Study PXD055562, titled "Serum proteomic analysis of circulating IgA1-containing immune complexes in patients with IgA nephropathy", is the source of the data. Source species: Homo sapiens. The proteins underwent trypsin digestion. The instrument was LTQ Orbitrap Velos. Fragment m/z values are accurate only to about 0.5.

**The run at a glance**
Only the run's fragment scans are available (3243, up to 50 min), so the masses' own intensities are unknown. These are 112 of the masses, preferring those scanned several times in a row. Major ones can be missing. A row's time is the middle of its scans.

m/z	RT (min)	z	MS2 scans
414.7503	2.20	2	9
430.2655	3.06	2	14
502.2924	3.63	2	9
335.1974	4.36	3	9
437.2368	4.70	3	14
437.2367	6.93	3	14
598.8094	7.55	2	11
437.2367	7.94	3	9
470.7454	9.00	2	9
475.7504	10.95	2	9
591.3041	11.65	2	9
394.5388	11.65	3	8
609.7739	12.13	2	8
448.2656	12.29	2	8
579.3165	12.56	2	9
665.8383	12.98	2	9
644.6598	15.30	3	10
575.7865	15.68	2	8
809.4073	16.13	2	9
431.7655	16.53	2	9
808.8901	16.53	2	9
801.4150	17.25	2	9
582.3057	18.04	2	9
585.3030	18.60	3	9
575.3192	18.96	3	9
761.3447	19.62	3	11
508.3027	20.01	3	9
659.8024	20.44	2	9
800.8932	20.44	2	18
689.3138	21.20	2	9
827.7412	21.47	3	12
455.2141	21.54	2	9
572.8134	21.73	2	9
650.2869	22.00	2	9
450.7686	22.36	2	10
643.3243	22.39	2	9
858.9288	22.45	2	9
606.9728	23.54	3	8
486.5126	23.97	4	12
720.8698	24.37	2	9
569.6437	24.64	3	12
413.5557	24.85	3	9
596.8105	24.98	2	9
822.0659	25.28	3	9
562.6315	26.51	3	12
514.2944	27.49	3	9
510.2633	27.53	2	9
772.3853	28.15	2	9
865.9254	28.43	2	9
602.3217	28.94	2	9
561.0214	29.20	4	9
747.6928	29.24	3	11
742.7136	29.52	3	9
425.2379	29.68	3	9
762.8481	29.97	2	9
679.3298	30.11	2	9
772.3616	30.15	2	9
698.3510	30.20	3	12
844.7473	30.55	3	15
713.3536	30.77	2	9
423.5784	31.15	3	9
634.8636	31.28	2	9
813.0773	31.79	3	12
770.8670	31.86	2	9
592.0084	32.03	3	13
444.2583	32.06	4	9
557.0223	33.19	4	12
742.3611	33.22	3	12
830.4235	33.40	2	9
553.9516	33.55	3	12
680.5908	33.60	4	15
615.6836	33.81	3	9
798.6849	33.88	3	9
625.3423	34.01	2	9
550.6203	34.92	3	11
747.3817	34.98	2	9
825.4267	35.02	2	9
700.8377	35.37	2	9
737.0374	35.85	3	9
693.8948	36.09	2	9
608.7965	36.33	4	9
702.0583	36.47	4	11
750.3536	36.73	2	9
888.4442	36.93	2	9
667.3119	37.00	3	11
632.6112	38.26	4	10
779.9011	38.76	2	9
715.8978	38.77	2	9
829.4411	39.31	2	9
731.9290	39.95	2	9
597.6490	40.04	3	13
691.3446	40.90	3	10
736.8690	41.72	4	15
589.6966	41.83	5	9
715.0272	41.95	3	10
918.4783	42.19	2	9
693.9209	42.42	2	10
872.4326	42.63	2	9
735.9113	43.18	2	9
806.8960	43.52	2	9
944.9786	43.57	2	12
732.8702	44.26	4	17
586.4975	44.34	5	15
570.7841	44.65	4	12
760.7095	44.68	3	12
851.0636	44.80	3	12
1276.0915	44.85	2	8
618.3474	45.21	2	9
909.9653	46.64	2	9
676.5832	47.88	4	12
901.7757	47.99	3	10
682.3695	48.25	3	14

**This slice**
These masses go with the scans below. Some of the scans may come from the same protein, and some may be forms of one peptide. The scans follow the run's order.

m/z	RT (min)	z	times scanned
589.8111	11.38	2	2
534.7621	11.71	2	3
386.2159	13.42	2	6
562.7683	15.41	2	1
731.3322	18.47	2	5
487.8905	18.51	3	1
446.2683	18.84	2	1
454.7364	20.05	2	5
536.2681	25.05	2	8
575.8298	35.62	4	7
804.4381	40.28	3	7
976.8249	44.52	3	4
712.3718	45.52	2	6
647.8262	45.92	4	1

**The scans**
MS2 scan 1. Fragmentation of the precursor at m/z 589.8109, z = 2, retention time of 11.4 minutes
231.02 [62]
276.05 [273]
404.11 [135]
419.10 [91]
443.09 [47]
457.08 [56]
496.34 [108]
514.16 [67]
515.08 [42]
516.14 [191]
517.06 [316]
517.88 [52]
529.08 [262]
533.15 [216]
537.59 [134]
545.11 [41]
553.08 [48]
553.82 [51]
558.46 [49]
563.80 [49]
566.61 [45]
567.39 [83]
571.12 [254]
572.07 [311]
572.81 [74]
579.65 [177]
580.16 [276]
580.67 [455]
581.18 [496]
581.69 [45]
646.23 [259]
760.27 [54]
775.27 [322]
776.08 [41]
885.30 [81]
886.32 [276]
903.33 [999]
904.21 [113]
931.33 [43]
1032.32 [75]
Possible sequences:
* FKQELNGNTK, probability 99%
Protein: Apolipoprotein B-100 (APOB, P04114)
What each peak is: 231.02 = y2-NH3 | 276.05 = b2 | 404.11 = b3 | 419.10 = y4 | 443.09 = y8-H2O^2+ | 516.14 = b4-NH3 or y5-NH3 | 517.06 = b9^2+ | 533.15 = b4 or y5 | 581.18 = precursor-H2O^2+ | 646.23 = y6 or b5 | 760.27 = b6 | 775.27 = y7 | 776.08 = y7 13C | 885.30 = y8-H2O | 886.32 = y8-NH3 | 903.33 = y8 | 904.21 = y8 13C | 931.33 = b8 | 1032.32 = b9

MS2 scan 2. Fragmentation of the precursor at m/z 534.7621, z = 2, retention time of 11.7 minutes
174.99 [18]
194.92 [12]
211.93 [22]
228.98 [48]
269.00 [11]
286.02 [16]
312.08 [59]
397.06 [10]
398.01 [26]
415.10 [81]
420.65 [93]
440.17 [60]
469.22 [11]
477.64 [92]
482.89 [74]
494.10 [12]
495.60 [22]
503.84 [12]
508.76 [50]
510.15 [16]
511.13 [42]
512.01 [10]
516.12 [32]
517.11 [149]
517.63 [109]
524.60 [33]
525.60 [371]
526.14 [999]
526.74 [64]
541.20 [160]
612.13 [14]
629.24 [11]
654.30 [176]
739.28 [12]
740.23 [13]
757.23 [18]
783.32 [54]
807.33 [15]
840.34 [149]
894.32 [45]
Possible sequences:
* NNGEITQHR, probability 99%
Protein: C4b-binding protein alpha chain (C4BPA, P04003)
What each peak is: 174.99 = y1 | 211.93 = b2-NH3 | 228.98 = b2 | 312.08 = y2 | 398.01 = b4-NH3 | 415.10 = b4 | 420.65 = y7^2+ | 440.17 = y3 | 477.64 = y8^2+ | 511.13 = b5-NH3 | 512.01 = b5-NH3 13C | 526.14 = precursor-H2O^2+ | 541.20 = y4 | 629.24 = b6 | 654.30 = y5 | 739.28 = b7-H2O | 757.23 = b7 | 783.32 = y6 | 840.34 = y7 | 894.32 = b8

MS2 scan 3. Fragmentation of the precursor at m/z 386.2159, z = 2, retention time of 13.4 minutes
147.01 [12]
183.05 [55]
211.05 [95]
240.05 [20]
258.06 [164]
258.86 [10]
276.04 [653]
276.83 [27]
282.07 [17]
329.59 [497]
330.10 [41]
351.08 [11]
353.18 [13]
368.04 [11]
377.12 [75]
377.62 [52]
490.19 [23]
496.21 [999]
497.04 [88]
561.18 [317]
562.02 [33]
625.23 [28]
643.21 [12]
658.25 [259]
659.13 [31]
Possible sequences:
* LPAVDEK, probability 99%
Protein: Apolipoprotein C-II (APOC2, P02655)
What each peak is: 147.01 = y1 | 183.05 = a2 | 211.05 = b2 | 258.06 = y2-H2O | 276.04 = y2 | 282.07 = b3 | 329.59 = y6^2+ | 377.12 = precursor-H2O^2+ | 490.19 = y4 | 496.21 = b5 | 497.04 = b5 13C | 561.18 = y5 | 562.02 = y5 13C | 625.23 = b6 | 658.25 = y6 | 659.13 = y6 13C

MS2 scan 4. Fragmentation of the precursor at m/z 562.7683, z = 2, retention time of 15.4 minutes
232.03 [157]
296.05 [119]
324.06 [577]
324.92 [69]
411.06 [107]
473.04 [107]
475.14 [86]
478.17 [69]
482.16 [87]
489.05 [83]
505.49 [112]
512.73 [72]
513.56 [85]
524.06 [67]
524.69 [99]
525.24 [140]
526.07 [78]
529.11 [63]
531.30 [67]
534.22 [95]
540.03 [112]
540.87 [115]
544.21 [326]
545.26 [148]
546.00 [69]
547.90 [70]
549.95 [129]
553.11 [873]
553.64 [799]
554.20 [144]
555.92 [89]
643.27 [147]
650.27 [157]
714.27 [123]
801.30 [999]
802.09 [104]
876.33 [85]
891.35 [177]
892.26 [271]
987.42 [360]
Possible sequences:
* HWSAPAPQCK, probability 99%
Protein: C4b-binding protein alpha chain (C4BPA, P04003)
What each peak is: 232.03 = y2-H2O | 296.05 = a2 | 324.06 = b2 | 411.06 = b3 | 475.14 = y4 | 482.16 = b4 | 529.11 = y5-NH3 | 553.64 = precursor-H2O^2+ | 643.27 = y6 | 650.27 = b6 | 714.27 = y7 | 801.30 = y8 | 987.42 = y9

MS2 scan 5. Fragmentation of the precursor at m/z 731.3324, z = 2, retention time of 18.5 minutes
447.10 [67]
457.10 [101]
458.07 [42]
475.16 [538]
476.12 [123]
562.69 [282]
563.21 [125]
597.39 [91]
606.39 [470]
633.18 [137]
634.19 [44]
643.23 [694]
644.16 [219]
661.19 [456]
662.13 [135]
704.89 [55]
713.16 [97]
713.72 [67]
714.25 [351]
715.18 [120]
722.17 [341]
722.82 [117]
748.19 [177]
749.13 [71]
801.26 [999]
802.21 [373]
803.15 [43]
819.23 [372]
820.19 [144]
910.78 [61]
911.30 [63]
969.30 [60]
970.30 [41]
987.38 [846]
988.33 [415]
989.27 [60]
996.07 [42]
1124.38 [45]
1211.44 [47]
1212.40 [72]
Against scan 4, this peptide measures about 337.13 Da heavier. Shared peaks include scan 4's y6, y7, y8 and y9. Shifted by that mass: scan 4's b2 to 661.19 (b5 here), b3 to 748.19 (b6 here), b4 to 819.23 (b7 here).
Possible sequences:
* SYSHWSAPAPQCK, probability 99%
Protein: C4b-binding protein alpha chain (C4BPA, P04003)
What each peak is: 447.10 = a4 | 457.10 = b4-H2O or y4-H2O | 475.16 = y4 or b4 | 562.69 = y10^2+ | 597.39 = y11-H2O^2+ | 606.39 = y11^2+ | 633.18 = a5 | 643.23 = y6 | 644.16 = y6 13C | 661.19 = b5 | 662.13 = b5 13C | 714.25 = y7 | 715.18 = y7 13C | 722.17 = precursor-H2O^2+ | 748.19 = b6 | 749.13 = b6 13C | 801.26 = y8 | 802.21 = y8 13C | 819.23 = b7 | 820.19 = b7 13C | 987.38 = y9 | 988.33 = y9 13C | 1124.38 = y10 | 1211.44 = y11 | 1212.40 = b11

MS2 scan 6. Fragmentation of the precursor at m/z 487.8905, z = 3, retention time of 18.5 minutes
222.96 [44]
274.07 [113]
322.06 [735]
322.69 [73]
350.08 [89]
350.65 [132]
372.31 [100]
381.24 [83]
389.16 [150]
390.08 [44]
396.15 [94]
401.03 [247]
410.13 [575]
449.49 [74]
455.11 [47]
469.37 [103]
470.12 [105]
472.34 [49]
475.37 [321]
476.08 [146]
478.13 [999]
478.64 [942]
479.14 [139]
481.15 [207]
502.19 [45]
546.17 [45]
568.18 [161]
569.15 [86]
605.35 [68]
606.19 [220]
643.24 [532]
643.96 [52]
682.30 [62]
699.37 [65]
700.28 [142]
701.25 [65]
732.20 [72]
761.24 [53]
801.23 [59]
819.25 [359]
Same neutral mass as scan 5, in a different charge state and at about the same time. Shared peaks include scan 5's b7, y6 and y11^2+.
Possible sequences:
* SYSHWSAPAPQCK, probability 80%
Protein: C4b-binding protein alpha chain (C4BPA, P04003), if the peptide is right
What each peak is: 322.06 = y6^2+ | 401.03 = y8^2+ or b7-H2O^2+ | 410.13 = b7^2+ | 475.37 = y4 | 546.17 = y5 | 606.19 = y11^2+ | 643.24 = y6 | 819.25 = b7

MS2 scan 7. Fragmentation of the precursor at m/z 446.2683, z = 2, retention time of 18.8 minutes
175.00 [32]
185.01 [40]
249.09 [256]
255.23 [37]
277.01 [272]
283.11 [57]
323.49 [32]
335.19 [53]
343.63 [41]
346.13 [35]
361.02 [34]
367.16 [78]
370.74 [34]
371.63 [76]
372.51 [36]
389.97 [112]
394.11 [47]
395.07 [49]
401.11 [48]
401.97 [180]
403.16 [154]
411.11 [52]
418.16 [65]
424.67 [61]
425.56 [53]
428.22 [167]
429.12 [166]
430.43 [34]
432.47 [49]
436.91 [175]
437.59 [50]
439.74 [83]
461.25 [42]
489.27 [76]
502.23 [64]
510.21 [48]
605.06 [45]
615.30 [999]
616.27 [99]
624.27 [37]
Possible sequences:
* YILVGQAK, probability 95%
Protein: C4b-binding protein alpha chain (C4BPA, P04003)
What each peak is: 249.09 = a2 | 277.01 = b2 | 346.13 = y3 | 403.16 = y4 | 461.25 = a4 | 489.27 = b4 | 502.23 = y5 | 615.30 = y6 | 616.27 = y6 13C

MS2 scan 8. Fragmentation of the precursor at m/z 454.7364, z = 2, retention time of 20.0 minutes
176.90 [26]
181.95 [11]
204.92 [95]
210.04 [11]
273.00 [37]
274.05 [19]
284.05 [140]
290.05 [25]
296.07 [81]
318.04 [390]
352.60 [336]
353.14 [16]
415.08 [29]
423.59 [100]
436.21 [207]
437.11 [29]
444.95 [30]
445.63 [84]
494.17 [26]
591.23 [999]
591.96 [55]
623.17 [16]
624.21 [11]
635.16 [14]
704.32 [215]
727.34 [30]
Possible sequences:
* TCLPGYVR, probability 99%
Protein: C4b-binding protein alpha chain (C4BPA, P04003)
What each peak is: 176.90 = a2 | 204.92 = b2 | 290.05 = a3 | 296.07 = y5^2+ | 318.04 = b3 | 352.60 = y6^2+ | 415.08 = b4 | 437.11 = y3 | 445.63 = precursor-H2O^2+ | 494.17 = y4 | 591.23 = y5 | 635.16 = b6 | 704.32 = y6

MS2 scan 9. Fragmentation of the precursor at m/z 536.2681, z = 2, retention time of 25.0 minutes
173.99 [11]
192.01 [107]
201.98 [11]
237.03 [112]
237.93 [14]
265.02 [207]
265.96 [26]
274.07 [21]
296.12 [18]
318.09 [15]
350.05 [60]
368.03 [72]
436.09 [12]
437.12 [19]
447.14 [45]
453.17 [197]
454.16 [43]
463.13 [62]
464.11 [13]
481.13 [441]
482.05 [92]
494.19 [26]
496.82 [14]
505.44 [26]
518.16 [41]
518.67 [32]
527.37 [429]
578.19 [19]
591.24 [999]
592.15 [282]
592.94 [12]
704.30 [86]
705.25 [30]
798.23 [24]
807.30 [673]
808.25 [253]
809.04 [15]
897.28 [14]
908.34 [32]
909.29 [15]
Against scan 8, the neutral mass is about 163.06 Da heavier. Recurring here: that scan's y3, y4, y5 and y6. Shifted by that mass: scan 8's b2 to 368.03 (b3 here), b3 to 481.13 (b4 here), b4 to 578.19 (b5 here), b6 to 798.23 (b7 here).
Possible sequences:
* YTCLPGYVR, probability 99%
Protein: C4b-binding protein alpha chain (C4BPA, P04003)
What each peak is: 237.03 = a2 | 265.02 = b2 | 274.07 = y2 | 350.05 = b3-H2O | 368.03 = b3 | 437.12 = y3 | 453.17 = a4 | 463.13 = b4-H2O | 464.11 = b4-H2O 13C | 481.13 = b4 | 482.05 = b4 13C | 494.19 = y4 | 527.37 = precursor-H2O^2+ | 578.19 = b5 | 591.24 = y5 | 592.15 = y5 13C | 704.30 = y6 | 705.25 = y6 13C | 798.23 = b7 | 807.30 = y7 | 808.25 = y7 13C | 897.28 = b8 | 908.34 = y8 | 909.29 = y8 13C

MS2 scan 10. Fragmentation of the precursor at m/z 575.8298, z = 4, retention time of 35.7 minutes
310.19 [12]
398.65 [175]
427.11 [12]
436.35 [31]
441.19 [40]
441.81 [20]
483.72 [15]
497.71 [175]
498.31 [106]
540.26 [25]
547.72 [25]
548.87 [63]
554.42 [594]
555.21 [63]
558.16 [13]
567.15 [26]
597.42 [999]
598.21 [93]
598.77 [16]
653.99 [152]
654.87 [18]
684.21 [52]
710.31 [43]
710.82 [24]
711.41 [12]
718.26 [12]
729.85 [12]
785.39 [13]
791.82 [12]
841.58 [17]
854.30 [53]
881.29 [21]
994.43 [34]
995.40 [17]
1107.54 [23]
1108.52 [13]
Possible sequences:
* LHRPDVYLLPPAREQLNLR, probability 90%
Protein: Immunoglobulin heavy constant mu (IGHM, P01871) (or a close relative)
What each peak is: 398.65 = y10^3+ | 436.35 = y11^3+ | 441.19 = b7^2+ | 497.71 = b8^2+ | 548.87 = y9^2+ | 554.42 = b9^2+ | 597.42 = y10^2+ | 653.99 = y11^2+ | 684.21 = y17^3+ | 710.31 = y12^2+ | 881.29 = b7 | 994.43 = b8 | 995.40 = b8 13C | 1107.54 = b9 | 1108.52 = b9 13C

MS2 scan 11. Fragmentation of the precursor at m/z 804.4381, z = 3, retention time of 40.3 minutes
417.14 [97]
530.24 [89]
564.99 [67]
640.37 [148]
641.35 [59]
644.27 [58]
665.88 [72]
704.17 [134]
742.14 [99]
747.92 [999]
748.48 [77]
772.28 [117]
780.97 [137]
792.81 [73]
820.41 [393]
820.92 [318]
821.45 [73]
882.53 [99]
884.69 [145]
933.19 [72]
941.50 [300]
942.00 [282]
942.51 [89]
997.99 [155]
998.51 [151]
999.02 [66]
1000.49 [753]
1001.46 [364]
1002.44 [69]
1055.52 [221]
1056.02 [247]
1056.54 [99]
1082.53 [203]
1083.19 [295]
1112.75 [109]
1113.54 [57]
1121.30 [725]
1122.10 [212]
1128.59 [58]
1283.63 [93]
Possible sequences:
* AVMDINKPGPLFKPENGLLETK, probability 90%
Protein: Vitamin K-dependent protein S (PROS1, P07225)
What each peak is: 417.14 = b4 | 530.24 = b5 | 564.99 = y10^2+ | 644.27 = b6 | 665.88 = y18^3+ | 704.17 = y19^3+ | 747.92 = y20^3+ | 772.28 = b7 or y14^2+ | 780.97 = y21^3+ | 820.41 = y15^2+ | 884.69 = y16^2+ | 941.50 = y17^2+ | 997.99 = y18^2+ | 1000.49 = y9 | 1001.46 = y9 13C | 1056.02 = y19^2+ | 1082.53 = b20^2+ | 1121.30 = y20^2+ | 1128.59 = y10 | 1283.63 = b12

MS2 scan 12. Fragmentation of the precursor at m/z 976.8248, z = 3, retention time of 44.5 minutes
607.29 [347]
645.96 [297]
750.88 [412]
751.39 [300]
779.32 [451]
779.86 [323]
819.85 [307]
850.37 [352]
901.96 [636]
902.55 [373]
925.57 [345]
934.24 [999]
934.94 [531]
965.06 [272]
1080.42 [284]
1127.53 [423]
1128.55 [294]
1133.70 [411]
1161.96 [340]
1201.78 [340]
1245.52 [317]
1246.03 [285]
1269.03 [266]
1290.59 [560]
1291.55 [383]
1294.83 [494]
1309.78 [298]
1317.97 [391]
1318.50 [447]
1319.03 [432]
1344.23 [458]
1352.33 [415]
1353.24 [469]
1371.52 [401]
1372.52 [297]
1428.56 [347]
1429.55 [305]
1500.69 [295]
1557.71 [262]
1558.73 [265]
Possible sequences:
* KPDVSHGEMVSGFGPIYNYKDTIVFK, probability 99%
Protein: C4b-binding protein alpha chain (C4BPA, P04003)
What each peak is: 607.29 = y5 | 645.96 = y10^2+ | 750.88 = y12^2+ | 779.32 = y13^2+ | 819.85 = b16^2+ | 850.37 = b8 or y7 | 934.24 = y25^3+ | 1080.42 = b10 | 1127.53 = y9 | 1128.55 = y9 13C | 1161.96 = b21^2+ | 1201.78 = y21^2+ | 1245.52 = y22^2+ | 1269.03 = b23^2+ | 1290.59 = y10 | 1291.55 = y10 13C | 1294.83 = y23^2+ | 1309.78 = b24-NH3^2+ | 1318.50 = b24^2+ | 1352.33 = y24^2+ | 1371.52 = b13 | 1372.52 = b13 13C | 1428.56 = b14 | 1429.55 = b14 13C | 1500.69 = y12 | 1557.71 = y13 | 1558.73 = y13 13C

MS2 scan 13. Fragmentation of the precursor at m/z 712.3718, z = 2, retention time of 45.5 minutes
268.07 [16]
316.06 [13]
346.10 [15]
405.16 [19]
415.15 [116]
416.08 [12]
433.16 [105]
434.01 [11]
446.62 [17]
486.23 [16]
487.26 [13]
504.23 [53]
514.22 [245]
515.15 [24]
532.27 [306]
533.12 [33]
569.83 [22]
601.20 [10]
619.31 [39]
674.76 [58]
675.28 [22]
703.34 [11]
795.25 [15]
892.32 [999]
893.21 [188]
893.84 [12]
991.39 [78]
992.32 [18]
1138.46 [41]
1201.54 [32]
Possible sequences:
* VSVFVPPRDGFFG, probability 99%
Protein: Immunoglobulin heavy constant mu (IGHM, P01871) (or a close relative)
What each peak is: 268.07 = b3-H2O | 415.15 = b4-H2O | 416.08 = b4-H2O 13C | 433.16 = b4 | 434.01 = b4 13C | 504.23 = a5 | 514.22 = b5-H2O | 532.27 = b5 | 533.12 = b5 13C | 569.83 = y10^2+ | 619.31 = y11^2+ | 674.76 = b12^2+ | 892.32 = y8 | 893.21 = y8 13C | 991.39 = y9 | 992.32 = y9 13C | 1138.46 = y10 | 1201.54 = b11

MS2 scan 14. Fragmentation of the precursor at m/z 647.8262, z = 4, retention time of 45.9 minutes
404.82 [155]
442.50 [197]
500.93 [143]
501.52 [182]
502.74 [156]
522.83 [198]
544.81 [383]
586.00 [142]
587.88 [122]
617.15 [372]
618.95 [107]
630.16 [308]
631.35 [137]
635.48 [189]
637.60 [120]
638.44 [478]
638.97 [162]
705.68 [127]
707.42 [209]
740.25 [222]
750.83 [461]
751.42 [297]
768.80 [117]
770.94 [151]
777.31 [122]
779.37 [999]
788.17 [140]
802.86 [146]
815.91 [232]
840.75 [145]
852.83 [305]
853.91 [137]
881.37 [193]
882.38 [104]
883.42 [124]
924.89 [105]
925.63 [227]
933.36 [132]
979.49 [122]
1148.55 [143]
Relative to scan 12, this peptide measures about 340.18 Da lighter. Shared peaks include that scan's y12^2+ and y13^2+. Moved by the same mass, divided by the ion's charge: scan 12's b10 to 740.25 (b7 here), b24^2+ to 1148.55 (b21^2+ here).
Possible sequences:
* VSHGEMVSGFGPIYNYKDTIVFK, probability 90%
Protein: C4b-binding protein alpha chain (C4BPA, P04003)
What each peak is: 544.81 = b11^2+ | 617.15 = y16^3+ | 740.25 = b7 | 750.83 = y12^2+ | 779.37 = y13^2+ | 852.83 = y14^2+ | 881.37 = y15^2+ | 924.89 = y16^2+ or b17-H2O^2+ | 1148.55 = b21^2+

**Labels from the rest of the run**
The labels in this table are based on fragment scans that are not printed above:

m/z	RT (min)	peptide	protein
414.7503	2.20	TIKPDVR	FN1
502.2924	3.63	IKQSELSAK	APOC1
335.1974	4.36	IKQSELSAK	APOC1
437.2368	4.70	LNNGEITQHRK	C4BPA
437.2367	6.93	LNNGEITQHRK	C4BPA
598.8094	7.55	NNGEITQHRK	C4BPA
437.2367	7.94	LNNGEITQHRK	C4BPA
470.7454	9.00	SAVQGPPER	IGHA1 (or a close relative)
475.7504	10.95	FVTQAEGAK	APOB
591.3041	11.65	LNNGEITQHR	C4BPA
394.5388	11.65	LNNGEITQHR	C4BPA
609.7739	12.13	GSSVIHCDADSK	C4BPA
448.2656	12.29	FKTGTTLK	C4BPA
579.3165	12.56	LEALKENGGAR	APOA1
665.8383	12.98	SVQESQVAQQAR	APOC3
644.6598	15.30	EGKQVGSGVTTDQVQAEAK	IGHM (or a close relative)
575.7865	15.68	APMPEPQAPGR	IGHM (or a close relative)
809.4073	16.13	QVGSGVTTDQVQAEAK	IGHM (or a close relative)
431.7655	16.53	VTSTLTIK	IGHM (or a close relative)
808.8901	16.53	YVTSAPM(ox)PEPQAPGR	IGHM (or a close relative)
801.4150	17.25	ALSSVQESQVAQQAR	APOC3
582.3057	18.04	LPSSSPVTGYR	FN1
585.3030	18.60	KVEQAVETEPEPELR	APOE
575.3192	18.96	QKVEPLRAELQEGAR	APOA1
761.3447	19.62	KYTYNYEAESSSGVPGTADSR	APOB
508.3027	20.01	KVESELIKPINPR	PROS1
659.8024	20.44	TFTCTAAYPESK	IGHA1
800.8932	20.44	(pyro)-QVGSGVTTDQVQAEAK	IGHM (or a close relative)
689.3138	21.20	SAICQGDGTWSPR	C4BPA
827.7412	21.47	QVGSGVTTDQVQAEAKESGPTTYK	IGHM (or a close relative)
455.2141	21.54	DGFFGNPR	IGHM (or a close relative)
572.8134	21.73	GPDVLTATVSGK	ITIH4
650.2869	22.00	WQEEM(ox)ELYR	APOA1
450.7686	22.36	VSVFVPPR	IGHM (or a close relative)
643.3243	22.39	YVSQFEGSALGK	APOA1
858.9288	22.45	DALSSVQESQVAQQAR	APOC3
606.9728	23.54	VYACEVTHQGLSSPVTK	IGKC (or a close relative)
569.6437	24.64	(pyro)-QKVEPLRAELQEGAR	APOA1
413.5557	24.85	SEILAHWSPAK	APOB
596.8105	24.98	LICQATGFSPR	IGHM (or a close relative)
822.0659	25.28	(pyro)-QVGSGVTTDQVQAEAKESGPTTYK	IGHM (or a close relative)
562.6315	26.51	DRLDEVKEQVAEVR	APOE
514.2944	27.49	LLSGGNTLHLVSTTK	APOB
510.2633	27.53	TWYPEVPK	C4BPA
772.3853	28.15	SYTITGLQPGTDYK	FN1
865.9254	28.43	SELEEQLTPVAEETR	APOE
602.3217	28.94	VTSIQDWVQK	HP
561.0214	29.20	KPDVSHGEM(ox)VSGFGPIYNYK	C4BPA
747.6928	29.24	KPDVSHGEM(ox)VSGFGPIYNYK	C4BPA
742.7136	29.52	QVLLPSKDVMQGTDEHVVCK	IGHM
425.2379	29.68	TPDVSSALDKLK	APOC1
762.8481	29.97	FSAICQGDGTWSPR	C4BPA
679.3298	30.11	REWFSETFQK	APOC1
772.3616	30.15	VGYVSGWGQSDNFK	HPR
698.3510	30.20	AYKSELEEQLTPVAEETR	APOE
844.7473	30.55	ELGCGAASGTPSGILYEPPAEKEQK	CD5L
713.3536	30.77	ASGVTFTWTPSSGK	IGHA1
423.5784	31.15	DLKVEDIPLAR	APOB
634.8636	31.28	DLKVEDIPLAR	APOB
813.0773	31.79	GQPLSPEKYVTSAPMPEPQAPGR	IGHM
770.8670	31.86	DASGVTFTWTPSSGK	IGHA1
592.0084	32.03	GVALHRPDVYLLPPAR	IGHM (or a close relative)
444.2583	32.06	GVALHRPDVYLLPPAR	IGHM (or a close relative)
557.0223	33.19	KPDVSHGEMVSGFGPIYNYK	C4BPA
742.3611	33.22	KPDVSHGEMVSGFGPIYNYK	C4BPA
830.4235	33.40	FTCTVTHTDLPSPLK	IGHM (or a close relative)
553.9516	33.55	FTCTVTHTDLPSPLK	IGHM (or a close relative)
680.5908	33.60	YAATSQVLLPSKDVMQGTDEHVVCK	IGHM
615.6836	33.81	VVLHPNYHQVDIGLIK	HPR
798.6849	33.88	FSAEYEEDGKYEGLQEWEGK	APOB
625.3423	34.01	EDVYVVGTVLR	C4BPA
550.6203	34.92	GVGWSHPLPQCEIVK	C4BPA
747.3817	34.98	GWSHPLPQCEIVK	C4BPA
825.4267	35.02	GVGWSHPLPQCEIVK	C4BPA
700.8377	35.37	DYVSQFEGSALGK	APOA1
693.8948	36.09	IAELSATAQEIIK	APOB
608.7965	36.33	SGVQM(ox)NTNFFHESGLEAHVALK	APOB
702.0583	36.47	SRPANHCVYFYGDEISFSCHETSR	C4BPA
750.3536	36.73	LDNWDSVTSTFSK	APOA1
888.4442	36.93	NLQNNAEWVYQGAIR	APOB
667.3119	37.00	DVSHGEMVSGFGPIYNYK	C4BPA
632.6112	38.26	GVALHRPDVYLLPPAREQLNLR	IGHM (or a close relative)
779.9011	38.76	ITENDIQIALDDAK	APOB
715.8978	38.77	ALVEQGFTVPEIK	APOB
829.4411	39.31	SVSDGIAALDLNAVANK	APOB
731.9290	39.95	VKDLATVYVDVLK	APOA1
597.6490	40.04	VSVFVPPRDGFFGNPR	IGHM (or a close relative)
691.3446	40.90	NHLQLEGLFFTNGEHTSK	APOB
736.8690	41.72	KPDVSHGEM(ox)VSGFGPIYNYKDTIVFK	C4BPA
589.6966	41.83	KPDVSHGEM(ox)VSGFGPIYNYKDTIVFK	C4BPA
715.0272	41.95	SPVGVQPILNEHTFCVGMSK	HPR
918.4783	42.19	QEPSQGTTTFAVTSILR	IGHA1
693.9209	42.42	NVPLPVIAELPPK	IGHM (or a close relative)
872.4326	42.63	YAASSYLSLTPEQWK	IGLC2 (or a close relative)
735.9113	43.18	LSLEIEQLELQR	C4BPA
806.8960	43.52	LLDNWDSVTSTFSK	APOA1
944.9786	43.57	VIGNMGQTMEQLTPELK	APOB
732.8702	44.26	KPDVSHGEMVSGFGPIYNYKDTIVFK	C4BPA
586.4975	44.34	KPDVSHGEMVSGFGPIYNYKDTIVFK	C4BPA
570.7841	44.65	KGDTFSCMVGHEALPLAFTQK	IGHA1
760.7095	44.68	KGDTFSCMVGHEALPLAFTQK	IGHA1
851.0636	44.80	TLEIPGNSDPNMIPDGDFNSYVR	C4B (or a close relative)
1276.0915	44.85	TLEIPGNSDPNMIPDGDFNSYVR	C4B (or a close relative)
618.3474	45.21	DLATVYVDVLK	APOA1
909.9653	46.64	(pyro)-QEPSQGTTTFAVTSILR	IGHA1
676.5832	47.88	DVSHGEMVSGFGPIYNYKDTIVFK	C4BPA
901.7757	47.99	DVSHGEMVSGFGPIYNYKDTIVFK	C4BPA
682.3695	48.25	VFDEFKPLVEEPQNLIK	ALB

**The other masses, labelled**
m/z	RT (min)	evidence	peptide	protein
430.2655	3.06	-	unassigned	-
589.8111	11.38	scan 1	FKQELNGNTK	APOB
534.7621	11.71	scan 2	NNGEITQHR	C4BPA
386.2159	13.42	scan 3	LPAVDEK	APOC2
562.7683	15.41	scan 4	HWSAPAPQCK	C4BPA
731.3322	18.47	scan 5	SYSHWSAPAPQCK	C4BPA
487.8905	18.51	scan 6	SYSHWSAPAPQCK (uncertain)	C4BPA, if the peptide is right
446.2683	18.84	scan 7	YILVGQAK	C4BPA
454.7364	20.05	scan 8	TCLPGYVR	C4BPA
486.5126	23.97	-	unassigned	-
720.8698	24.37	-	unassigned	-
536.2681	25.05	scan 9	YTCLPGYVR	C4BPA
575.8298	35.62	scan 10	LHRPDVYLLPPAREQLNLR	IGHM (or a close relative)
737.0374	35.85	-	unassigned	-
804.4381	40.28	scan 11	AVMDINKPGPLFKPENGLLETK	PROS1
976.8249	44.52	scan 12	KPDVSHGEMVSGFGPIYNYKDTIVFK	C4BPA
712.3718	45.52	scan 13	VSVFVPPRDGFFG	IGHM (or a close relative)
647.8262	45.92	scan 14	VSHGEMVSGFGPIYNYKDTIVFK	C4BPA

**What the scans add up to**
- Scans 2, 4, 5, 7, 8, 9, 12 and 14: 8 peptides of C4b-binding protein alpha chain (C4BPA, P04003). These scans cover residues 79-87, 241-266, 371-379, 458-465 and 469-481 of its 597 residues. Scan 6 may belong here too.
- Scans 10 and 13: 2 peptides of Immunoglobulin heavy constant mu (IGHM, P01871). These scans cover residues 113-125 and 326-344 of its 474 residues. Each could also come from a close relative.